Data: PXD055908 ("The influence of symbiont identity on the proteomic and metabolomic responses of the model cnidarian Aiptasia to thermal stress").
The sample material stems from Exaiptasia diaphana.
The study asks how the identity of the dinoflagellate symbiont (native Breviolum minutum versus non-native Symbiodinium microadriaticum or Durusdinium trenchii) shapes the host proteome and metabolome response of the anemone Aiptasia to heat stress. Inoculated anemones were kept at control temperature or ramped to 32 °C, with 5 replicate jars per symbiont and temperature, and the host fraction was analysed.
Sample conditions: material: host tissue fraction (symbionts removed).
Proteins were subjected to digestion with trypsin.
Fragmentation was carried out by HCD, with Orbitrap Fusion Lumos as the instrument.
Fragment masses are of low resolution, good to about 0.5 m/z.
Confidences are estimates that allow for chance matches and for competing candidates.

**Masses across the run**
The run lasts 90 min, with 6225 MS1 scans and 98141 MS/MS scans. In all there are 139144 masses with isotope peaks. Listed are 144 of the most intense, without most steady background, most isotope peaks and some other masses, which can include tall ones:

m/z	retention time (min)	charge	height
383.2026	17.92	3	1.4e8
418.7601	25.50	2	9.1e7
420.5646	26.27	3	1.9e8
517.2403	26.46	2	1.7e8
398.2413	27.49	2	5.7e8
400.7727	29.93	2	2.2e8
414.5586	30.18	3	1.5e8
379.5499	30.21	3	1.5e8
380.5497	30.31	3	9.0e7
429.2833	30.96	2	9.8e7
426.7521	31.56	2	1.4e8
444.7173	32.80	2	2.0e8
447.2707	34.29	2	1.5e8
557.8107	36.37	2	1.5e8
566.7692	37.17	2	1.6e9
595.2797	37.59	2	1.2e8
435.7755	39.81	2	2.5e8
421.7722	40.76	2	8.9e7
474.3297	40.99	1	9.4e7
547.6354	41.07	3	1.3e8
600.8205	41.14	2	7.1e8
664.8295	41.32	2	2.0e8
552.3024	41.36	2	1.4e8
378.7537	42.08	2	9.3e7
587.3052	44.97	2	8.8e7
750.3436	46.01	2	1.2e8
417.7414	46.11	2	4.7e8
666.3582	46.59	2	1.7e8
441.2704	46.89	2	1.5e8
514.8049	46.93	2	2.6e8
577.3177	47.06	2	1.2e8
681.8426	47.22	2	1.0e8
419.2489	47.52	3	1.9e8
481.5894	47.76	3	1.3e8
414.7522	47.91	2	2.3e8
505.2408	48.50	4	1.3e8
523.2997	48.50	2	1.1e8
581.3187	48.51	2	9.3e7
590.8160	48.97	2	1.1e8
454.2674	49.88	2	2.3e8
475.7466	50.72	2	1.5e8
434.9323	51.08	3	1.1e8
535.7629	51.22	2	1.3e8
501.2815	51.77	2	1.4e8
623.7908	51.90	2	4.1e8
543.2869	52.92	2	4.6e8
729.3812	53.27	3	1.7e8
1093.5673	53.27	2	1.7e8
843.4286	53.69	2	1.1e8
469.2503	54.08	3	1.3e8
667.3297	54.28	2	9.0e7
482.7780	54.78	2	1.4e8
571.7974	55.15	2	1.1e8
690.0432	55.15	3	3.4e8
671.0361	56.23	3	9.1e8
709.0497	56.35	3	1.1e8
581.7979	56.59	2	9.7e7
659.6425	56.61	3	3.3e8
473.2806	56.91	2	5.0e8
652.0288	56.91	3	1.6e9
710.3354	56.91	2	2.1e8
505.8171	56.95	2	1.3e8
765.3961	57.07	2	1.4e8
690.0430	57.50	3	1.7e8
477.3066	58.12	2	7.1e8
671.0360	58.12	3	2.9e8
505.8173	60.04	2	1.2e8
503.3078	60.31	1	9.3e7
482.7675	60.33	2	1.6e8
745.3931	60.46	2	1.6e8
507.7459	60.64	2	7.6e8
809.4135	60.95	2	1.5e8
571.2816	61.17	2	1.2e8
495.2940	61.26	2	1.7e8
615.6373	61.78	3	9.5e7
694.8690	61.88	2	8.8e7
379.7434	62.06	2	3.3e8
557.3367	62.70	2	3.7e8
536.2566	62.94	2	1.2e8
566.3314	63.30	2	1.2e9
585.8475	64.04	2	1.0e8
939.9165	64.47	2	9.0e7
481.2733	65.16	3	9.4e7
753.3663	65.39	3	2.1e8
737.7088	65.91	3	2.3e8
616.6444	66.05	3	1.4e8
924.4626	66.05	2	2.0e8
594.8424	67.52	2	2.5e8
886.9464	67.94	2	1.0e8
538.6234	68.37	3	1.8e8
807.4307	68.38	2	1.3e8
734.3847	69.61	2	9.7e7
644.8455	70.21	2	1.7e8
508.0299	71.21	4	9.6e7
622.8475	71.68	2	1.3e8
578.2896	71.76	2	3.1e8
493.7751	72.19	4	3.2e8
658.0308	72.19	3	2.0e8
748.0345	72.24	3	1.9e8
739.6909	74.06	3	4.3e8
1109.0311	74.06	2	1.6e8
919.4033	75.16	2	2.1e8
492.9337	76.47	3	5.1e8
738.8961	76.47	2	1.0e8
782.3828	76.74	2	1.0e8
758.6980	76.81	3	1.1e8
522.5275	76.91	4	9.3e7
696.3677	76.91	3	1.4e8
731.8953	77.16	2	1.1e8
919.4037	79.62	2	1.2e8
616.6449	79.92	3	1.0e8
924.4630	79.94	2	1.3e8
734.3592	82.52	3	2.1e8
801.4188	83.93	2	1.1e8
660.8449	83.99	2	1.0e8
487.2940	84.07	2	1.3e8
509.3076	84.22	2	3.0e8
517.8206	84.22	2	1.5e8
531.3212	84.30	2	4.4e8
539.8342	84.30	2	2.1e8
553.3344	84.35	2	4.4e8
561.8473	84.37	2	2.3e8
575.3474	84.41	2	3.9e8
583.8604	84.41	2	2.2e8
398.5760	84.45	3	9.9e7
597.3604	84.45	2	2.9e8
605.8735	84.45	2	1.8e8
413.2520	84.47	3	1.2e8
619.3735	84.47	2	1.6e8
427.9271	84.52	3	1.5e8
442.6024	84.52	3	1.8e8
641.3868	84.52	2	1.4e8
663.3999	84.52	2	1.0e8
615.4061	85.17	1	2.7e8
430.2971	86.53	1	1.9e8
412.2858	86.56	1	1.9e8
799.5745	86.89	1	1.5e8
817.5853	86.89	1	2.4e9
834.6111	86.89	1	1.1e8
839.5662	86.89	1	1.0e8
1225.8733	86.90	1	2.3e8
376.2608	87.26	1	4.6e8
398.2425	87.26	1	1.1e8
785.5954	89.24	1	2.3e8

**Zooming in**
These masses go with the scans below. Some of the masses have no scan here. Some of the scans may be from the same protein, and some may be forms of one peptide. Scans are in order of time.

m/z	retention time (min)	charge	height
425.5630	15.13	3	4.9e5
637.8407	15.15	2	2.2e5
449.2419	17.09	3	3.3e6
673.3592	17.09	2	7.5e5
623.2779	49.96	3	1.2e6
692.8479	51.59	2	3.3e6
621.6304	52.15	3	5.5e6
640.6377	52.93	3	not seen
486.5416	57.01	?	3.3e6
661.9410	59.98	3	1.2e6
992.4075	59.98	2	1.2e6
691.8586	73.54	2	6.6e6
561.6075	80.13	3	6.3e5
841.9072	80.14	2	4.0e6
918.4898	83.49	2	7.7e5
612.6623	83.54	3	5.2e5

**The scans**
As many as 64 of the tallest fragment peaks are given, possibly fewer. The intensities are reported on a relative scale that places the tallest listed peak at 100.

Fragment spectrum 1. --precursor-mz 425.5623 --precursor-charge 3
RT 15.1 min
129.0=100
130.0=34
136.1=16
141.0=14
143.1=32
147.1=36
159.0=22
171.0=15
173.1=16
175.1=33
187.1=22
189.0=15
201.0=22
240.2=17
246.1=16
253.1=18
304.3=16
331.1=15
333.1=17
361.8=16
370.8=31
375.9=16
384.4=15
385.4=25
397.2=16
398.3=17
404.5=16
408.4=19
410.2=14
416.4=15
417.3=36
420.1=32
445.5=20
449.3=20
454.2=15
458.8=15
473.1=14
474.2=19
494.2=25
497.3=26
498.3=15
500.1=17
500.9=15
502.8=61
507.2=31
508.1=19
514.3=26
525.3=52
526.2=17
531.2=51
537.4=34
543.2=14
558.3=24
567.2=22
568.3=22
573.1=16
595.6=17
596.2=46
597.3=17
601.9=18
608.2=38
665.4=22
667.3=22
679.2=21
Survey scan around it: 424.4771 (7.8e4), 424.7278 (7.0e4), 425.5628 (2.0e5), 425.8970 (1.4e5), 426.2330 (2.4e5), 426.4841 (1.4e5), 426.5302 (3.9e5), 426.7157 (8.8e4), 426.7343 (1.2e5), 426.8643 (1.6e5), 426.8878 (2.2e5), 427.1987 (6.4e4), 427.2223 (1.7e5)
Sequences that fit:
* LRPSAAATSSGEK - 99%
Annotation:
129.0 y1-H2O
147.1 y1
253.1 b2-NH3
333.1 y3
375.9 y8++ or b8-H2O++
420.1 y4
454.2 b4
497.3 a5
507.2 y5
525.3 b5
526.2 b5 isotope
596.2 b6
597.3 b6 isotope
608.2 y6
667.3 b7
679.2 y7

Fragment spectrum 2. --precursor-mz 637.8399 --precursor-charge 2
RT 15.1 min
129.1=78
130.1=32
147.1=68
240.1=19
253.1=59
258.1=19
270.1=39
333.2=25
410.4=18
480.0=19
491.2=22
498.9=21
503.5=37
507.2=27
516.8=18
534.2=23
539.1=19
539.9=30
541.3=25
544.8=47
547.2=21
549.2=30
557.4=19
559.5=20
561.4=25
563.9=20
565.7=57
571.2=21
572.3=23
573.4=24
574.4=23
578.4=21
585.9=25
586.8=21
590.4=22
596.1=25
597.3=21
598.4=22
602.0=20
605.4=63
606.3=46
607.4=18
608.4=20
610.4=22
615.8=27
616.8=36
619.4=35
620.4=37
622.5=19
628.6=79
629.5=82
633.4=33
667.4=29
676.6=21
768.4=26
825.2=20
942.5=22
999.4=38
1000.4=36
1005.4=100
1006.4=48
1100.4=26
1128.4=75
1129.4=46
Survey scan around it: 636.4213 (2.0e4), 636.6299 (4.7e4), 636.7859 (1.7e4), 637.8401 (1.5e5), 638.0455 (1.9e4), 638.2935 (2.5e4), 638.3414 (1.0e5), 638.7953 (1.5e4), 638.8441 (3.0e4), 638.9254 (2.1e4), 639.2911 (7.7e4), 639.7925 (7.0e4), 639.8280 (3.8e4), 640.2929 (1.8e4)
Same neutral mass as scan 1, at another charge and at about the same time. Recurring here: that scan's b7, y1 and y3.
Sequences that fit:
* LRPSAAATSSGEK - 99%
Annotation:
129.1 y1-H2O
147.1 y1
253.1 b2-NH3
258.1 y2-H2O
270.1 b2
333.2 y3
507.2 y5 or b5-H2O
628.6 precursor-H2O++
667.4 b7
768.4 b8
942.5 b10
999.4 b11
1005.4 y11
1006.4 y11 isotope
1100.4 a12
1128.4 b12
1129.4 b12 isotope

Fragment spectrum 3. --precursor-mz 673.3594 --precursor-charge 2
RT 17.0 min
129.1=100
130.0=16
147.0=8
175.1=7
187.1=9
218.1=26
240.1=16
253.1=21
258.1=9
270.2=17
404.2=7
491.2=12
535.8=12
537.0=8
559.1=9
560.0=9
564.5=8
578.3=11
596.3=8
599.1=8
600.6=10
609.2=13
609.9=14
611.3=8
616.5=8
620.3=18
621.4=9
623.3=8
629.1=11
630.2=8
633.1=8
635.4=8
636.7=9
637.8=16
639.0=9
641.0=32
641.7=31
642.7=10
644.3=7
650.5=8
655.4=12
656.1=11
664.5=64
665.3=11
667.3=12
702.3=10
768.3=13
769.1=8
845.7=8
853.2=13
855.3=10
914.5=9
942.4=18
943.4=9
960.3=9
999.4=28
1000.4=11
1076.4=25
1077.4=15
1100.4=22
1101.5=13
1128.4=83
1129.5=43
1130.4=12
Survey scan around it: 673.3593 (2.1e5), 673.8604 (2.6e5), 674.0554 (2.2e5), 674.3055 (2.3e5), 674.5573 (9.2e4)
Compared with scan 2, this peptide measures about 71.04 Da heavier. Recurring here: that scan's b2, b7, b8, b10, b11 and b12. Shifted by that mass: scan 2's y1 to 218.1 (y2 here), y3 to 404.2 (y4 here), y11 to 1076.4 (y12 here).
Sequences that fit:
* LRPSAAATSSGEKA - 99%
Annotation:
218.1 y2
253.1 b2-NH3
270.2 b2
404.2 y4
491.2 y5
578.3 b6-H2O or y6
596.3 b6
664.5 precursor-H2O++
667.3 b7
768.3 b8
769.1 b8 isotope
855.3 b9
914.5 a10
942.4 b10
943.4 b10 isotope
999.4 b11
1000.4 b11 isotope
1076.4 y12
1077.4 y12 isotope
1128.4 b12
1129.5 b12 isotope

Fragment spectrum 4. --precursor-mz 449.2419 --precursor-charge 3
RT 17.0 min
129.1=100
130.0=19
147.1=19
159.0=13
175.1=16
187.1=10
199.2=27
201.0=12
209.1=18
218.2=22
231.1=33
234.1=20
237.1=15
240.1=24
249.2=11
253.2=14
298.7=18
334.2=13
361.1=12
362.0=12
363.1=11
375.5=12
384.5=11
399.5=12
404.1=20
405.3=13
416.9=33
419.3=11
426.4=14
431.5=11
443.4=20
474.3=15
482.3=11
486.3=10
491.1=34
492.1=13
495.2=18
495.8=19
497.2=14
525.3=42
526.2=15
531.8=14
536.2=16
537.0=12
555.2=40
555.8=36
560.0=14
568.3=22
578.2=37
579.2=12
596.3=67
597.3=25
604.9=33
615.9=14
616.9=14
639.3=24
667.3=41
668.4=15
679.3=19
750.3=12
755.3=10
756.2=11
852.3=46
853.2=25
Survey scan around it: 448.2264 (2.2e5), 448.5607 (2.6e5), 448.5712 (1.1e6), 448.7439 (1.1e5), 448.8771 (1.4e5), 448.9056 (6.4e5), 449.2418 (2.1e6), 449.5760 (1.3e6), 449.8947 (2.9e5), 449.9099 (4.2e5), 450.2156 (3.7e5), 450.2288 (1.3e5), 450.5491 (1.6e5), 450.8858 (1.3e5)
The same neutral mass as scan 3, in a different charge state and at about the same time. The peaks in common include scan 3's b6, b7, y2, y4 and y5.
Sequences that fit:
* LRPSAAATSSGEKA - 99%
Annotation:
201.0 y2-NH3
218.2 y2
298.7 b6++
334.2 b7++
404.1 y4
443.4 precursor-H2O+++
491.1 y5
492.1 y5 isotope
497.2 a5
525.3 b5
526.2 b5 isotope
555.8 b12-H2O++
568.3 a6
578.2 y6
579.2 y6 isotope
596.3 b6
597.3 b6 isotope
616.9 y13++
667.3 b7
668.4 b7 isotope
679.3 y7
750.3 y8

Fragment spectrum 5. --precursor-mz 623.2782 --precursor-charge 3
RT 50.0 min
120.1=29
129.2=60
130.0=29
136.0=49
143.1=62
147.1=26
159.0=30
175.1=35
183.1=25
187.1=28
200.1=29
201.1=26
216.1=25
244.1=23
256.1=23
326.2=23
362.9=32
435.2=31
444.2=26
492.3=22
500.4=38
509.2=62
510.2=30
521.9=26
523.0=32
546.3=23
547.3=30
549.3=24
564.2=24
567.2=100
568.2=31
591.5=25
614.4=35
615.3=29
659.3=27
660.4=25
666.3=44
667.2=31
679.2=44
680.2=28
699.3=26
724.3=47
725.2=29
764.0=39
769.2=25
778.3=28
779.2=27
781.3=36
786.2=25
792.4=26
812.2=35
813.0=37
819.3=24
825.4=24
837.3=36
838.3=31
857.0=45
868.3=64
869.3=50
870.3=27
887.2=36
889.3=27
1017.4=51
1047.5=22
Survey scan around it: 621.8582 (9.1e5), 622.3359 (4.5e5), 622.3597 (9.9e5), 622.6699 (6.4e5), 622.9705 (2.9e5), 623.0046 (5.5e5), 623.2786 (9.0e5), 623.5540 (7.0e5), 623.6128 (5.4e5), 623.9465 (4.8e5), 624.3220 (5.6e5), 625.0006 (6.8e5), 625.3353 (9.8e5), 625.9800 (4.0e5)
Sequences that fit:
* M(+15.99)EDH(+57.02)SLTISDVGYGDR - 35%
* M(+15.99)E(+57.02)DHSLTISDVGYGDR - 15%
* M(+15.99)ED(+57.02)HSLTISDVGYGDR - 15%
* (+57.02)-M(+15.99)EDHSLTISDVGYGDR - 10%
Too few site-determining ions to place the modification firmly.
Annotation (first sequence):
120.1 a1
136.0 Imm-Y
175.1 y1
444.2 b7++
510.2 y4
549.3 y5-H2O
567.2 y5
568.2 y5 isotope
666.3 y6
781.3 y7
786.2 b6
868.3 y8
887.2 b7

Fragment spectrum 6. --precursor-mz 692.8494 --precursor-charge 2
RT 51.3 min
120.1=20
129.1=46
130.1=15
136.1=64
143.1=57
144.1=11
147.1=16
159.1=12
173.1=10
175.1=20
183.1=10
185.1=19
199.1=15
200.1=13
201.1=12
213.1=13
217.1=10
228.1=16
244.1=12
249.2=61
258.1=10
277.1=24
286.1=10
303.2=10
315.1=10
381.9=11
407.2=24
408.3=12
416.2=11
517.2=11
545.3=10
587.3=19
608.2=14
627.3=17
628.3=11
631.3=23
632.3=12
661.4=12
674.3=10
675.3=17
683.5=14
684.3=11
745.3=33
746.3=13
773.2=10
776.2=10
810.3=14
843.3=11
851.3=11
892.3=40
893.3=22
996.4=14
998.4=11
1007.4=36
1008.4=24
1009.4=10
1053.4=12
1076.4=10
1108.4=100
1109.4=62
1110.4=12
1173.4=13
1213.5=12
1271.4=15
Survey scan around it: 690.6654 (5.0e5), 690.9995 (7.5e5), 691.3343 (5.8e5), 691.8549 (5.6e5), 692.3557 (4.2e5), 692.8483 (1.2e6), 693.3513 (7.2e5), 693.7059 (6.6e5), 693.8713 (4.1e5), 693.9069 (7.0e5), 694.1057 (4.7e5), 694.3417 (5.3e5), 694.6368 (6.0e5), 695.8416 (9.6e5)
Sequences that fit:
* IYTDFNNTLQR - 99%
Annotation:
120.1 Imm-F
136.1 Imm-Y
175.1 y1
249.2 a2
277.1 b2
286.1 y2-NH3
303.2 y2
416.2 y3
517.2 y4
631.3 y5
632.3 y5 isotope
745.3 y6
746.3 y6 isotope
851.3 b7-NH3
892.3 y7
893.3 y7 isotope
1007.4 y8
1008.4 y8 isotope
1108.4 y9
1109.4 y9 isotope
1271.4 y10

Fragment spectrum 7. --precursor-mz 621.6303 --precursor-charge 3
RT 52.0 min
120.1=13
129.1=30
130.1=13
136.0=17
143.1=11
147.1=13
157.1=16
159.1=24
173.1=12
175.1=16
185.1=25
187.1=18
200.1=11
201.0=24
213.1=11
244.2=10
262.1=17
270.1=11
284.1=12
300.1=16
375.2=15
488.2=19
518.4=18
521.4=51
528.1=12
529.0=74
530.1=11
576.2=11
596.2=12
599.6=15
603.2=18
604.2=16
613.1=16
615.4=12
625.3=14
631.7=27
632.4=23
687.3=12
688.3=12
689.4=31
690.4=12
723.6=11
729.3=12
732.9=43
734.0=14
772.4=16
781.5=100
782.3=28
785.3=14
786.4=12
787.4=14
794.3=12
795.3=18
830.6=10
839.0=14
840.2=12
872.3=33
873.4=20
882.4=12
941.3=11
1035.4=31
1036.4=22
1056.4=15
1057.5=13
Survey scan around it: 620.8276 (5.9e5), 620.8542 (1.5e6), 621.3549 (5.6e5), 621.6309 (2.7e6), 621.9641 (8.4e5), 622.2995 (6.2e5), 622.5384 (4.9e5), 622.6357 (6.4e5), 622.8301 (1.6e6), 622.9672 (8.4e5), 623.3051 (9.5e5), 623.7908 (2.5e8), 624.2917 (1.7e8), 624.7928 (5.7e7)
Sequences that fit:
* VSDPSDGGLYSC(+57.02)HLISR - 99%
Annotation:
136.0 Imm-Y
159.1 a2
175.1 y1
187.1 b2
262.1 y2
375.2 y3
488.2 y4
518.4 y8++
521.4 y14+++
603.2 y10++
625.3 y5
631.7 y11++
689.4 y12++
732.9 y13++
781.5 y14++
785.3 y6
839.0 y15++
872.3 y7
873.4 y7 isotope
882.4 y16++
1035.4 y8
1036.4 y8 isotope

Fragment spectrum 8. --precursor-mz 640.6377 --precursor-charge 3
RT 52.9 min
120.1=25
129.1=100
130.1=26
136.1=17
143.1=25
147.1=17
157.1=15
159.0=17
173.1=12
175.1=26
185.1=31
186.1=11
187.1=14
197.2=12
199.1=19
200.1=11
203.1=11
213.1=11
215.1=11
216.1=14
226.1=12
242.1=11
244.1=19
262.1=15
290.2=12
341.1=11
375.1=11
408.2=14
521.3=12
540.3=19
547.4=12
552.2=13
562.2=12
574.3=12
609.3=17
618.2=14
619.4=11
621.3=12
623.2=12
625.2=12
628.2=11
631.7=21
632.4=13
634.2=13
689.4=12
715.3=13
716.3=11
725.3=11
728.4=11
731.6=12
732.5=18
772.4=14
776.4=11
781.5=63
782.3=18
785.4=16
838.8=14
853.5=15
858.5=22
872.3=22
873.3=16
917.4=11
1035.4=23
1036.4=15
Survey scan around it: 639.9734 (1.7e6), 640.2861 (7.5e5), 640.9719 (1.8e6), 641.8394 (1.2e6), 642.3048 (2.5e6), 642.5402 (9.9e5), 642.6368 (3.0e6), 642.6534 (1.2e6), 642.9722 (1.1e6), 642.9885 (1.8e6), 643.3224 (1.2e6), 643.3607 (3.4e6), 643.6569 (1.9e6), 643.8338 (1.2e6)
Relative to scan 7, the neutral mass is about 57.02 Da heavier. The peaks in common include that scan's y1, y2, y3, y6, y7, y12++, y14++ and y15++. Shifted by that mass: scan 7's b2 to 244.1.
Sequences that fit:
* (+57.02)-VSDPSDGGLYSC(+57.02)HLISR - 85%
Annotation:
129.1 a1
136.1 Imm-Y
157.1 b1
175.1 y1
216.1 a2
226.1 b2-H2O
244.1 b2
262.1 y2
341.1 b3-H2O
375.1 y3
689.4 y12++
715.3 b7
772.4 b8 or y14-H2O++
781.5 y14++
785.4 y6
838.8 y15++
872.3 y7

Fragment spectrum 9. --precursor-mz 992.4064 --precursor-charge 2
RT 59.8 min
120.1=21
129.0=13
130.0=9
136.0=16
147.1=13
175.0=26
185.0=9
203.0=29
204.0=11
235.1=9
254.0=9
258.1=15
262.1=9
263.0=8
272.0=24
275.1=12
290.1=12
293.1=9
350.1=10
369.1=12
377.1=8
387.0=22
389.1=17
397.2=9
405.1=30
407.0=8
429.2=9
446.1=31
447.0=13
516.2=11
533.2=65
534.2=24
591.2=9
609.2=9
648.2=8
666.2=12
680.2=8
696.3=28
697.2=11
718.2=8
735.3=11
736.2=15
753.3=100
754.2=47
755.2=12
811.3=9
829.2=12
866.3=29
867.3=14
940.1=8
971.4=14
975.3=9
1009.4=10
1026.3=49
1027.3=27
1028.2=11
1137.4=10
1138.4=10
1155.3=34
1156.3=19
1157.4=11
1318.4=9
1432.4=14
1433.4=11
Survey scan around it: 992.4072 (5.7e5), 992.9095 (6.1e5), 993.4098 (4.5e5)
Sequences that fit:
* DSSDFGGYEC(+57.02)IGYSGNQK - 99%
Annotation:
120.1 Imm-F
129.0 y1-H2O
136.0 Imm-Y
147.1 y1
175.0 a2
185.0 b2-H2O
203.0 b2
258.1 y2-NH3
262.1 a3
272.0 b3-H2O
275.1 y2
290.1 b3
377.1 a4
387.0 b4-H2O
389.1 y3
405.1 b4
429.2 y4-NH3
446.1 y4
516.2 y5-NH3
533.2 y5
591.2 b6-H2O
609.2 b6
648.2 b7-H2O
666.2 b7
696.3 y6
697.2 y6 isotope
735.3 y7-H2O
736.2 y7-NH3
753.3 y7
754.2 y7 isotope
811.3 b8-H2O
829.2 b8
866.3 y8
867.3 y8 isotope
1009.4 y9-NH3
1026.3 y9
1027.3 y9 isotope
1137.4 y10-H2O
1138.4 y10-NH3
1155.3 y10
1156.3 y10 isotope
1318.4 y11
1432.4 y13

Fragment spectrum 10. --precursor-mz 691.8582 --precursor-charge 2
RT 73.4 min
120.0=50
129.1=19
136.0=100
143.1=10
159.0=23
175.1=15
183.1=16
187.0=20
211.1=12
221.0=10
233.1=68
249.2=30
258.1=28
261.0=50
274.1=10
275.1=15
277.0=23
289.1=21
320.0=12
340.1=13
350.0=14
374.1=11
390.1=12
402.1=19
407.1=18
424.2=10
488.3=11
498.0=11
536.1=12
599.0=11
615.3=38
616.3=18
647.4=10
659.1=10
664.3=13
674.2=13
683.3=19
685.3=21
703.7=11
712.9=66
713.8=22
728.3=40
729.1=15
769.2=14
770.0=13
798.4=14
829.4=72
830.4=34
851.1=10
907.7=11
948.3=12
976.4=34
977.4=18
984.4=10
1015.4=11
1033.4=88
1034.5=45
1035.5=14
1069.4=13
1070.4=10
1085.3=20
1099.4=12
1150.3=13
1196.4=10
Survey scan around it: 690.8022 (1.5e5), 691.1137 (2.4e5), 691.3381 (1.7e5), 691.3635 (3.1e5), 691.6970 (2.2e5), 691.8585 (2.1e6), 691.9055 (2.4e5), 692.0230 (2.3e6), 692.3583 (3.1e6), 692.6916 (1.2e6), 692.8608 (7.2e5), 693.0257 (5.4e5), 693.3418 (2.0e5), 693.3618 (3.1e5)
Sequences that fit:
* DAYGFTINVINR - 99%
Annotation:
120.0 Imm-F
136.0 Imm-Y
159.0 a2
175.1 y1
187.0 b2
289.1 y2
350.0 b3
402.1 y3
407.1 b4
536.1 b5-H2O
599.0 y10++
615.3 y5
616.3 y5 isotope
728.3 y6
729.1 y6 isotope
829.4 y7
830.4 y7 isotope
976.4 y8
977.4 y8 isotope
1033.4 y9
1034.5 y9 isotope
1196.4 y10

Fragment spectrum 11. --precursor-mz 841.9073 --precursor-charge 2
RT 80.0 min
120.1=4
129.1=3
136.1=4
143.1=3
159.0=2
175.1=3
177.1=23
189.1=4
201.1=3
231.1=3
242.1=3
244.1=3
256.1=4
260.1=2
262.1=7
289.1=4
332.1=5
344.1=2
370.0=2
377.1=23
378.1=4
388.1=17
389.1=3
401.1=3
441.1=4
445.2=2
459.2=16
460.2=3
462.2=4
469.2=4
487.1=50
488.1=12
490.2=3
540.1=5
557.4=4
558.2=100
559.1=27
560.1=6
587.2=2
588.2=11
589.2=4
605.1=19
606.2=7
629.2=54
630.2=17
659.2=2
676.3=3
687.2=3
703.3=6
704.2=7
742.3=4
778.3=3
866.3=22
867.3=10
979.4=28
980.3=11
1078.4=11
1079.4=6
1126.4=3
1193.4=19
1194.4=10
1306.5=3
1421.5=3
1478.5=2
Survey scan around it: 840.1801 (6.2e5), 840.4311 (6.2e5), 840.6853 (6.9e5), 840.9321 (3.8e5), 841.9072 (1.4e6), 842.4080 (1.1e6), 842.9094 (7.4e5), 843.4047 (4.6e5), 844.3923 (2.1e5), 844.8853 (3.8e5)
Sequences that fit:
* (+57.02)-FGDIDVIYDEGIGGR - 85%
Annotation:
120.1 Imm-F
136.1 Imm-Y
175.1 y1
177.1 a1
244.1 b2-H2O
262.1 b2
289.1 y3
377.1 b3
378.1 b3 isotope
441.1 y5-H2O
459.2 y5
460.2 y5 isotope
462.2 a4
490.2 b4
587.2 b5-H2O
588.2 y6
589.2 y6 isotope
605.1 b5
606.2 b5 isotope
676.3 a6
687.2 b6-NH3
703.3 y7
704.2 b6
866.3 y8
867.3 y8 isotope
979.4 y9
1078.4 y10
1079.4 y10 isotope
1193.4 y11
1194.4 y11 isotope
1306.5 y12
1421.5 y13
1478.5 y14

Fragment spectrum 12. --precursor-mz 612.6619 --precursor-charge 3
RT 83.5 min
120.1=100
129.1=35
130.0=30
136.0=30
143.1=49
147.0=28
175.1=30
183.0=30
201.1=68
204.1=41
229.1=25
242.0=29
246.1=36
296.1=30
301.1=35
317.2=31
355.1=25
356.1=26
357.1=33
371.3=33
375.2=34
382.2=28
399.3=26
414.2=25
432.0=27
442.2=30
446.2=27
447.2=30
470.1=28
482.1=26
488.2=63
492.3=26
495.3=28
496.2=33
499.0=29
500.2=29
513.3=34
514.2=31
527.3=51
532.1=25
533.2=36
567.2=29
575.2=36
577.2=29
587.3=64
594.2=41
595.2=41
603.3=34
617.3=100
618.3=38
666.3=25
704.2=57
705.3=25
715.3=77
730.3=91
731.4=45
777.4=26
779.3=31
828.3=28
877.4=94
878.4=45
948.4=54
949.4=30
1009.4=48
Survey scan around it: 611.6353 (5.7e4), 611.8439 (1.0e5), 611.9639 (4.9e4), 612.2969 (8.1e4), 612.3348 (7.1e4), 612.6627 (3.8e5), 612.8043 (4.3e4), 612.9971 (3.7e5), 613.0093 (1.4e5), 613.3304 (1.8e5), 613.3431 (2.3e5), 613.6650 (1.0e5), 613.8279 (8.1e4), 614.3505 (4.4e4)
Sequences that fit:
* LSIGAASC(+57.02)QAFISNVLGK - 99%
Annotation:
120.1 Imm-F
147.0 y1
183.0 b2-H2O
201.1 b2
204.1 y2
296.1 b3-H2O
317.2 y3
399.3 y4-NH3
414.2 a5
442.2 b5
495.3 b6-H2O
513.3 b6
617.3 y6
618.3 y6 isotope
730.3 y7
731.4 y7 isotope
877.4 y8
878.4 y8 isotope
948.4 y9
949.4 y9 isotope

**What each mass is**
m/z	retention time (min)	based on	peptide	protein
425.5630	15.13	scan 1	LRPSAAATSSGEK	Ig-like domain-containing protein (A0A913Y702)
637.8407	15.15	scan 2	LRPSAAATSSGEK	Ig-like domain-containing protein (A0A913Y702)
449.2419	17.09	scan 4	LRPSAAATSSGEKA	Ig-like domain-containing protein (A0A913Y702)
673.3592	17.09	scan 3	LRPSAAATSSGEKA	Ig-like domain-containing protein (A0A913Y702)
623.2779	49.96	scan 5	M(+15.99)EDH(+57.02)SLTISDVGYGDR (only a guess)	Ig-like domain-containing protein (A0A913Y702), if the peptide is right
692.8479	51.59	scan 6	IYTDFNNTLQR	Secreted protein (A0A913WZD0)
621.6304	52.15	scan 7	VSDPSDGGLYSC(+57.02)HLISR	Ig-like domain-containing protein (A0A913Y702)
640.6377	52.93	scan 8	(+57.02)-VSDPSDGGLYSC(+57.02)HLISR	Ig-like domain-containing protein (A0A913Y702)
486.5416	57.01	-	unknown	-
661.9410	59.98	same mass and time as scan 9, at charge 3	DSSDFGGYEC(+57.02)IGYSGNQK	Ig-like domain-containing protein (A0A913Y702)
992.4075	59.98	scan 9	DSSDFGGYEC(+57.02)IGYSGNQK	Ig-like domain-containing protein (A0A913Y702)
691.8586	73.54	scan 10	DAYGFTINVINR	Ig-like domain-containing protein (A0A913Y702)
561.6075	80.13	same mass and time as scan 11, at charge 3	(+57.02)-FGDIDVIYDEGIGGR	Ig-like domain-containing protein (A0A913Y702)
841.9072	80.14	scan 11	(+57.02)-FGDIDVIYDEGIGGR	Ig-like domain-containing protein (A0A913Y702)
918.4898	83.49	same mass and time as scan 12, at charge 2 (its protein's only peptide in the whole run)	LSIGAASC(+57.02)QAFISNVLGK	alpha-mannosidase (A0A913YTI0) (rests on one peptide)
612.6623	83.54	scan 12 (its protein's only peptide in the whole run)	LSIGAASC(+57.02)QAFISNVLGK	alpha-mannosidase (A0A913YTI0) (rests on one peptide)

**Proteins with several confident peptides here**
- Scans 1, 2, 3, 4, 7, 8, 9, 10 and 11: 6 peptides of Ig-like domain-containing protein (A0A913Y702). These scans cover residues 68-82, 109-138, 205-221 and 414-427 of its 427 residues. Scan 5 may belong here too.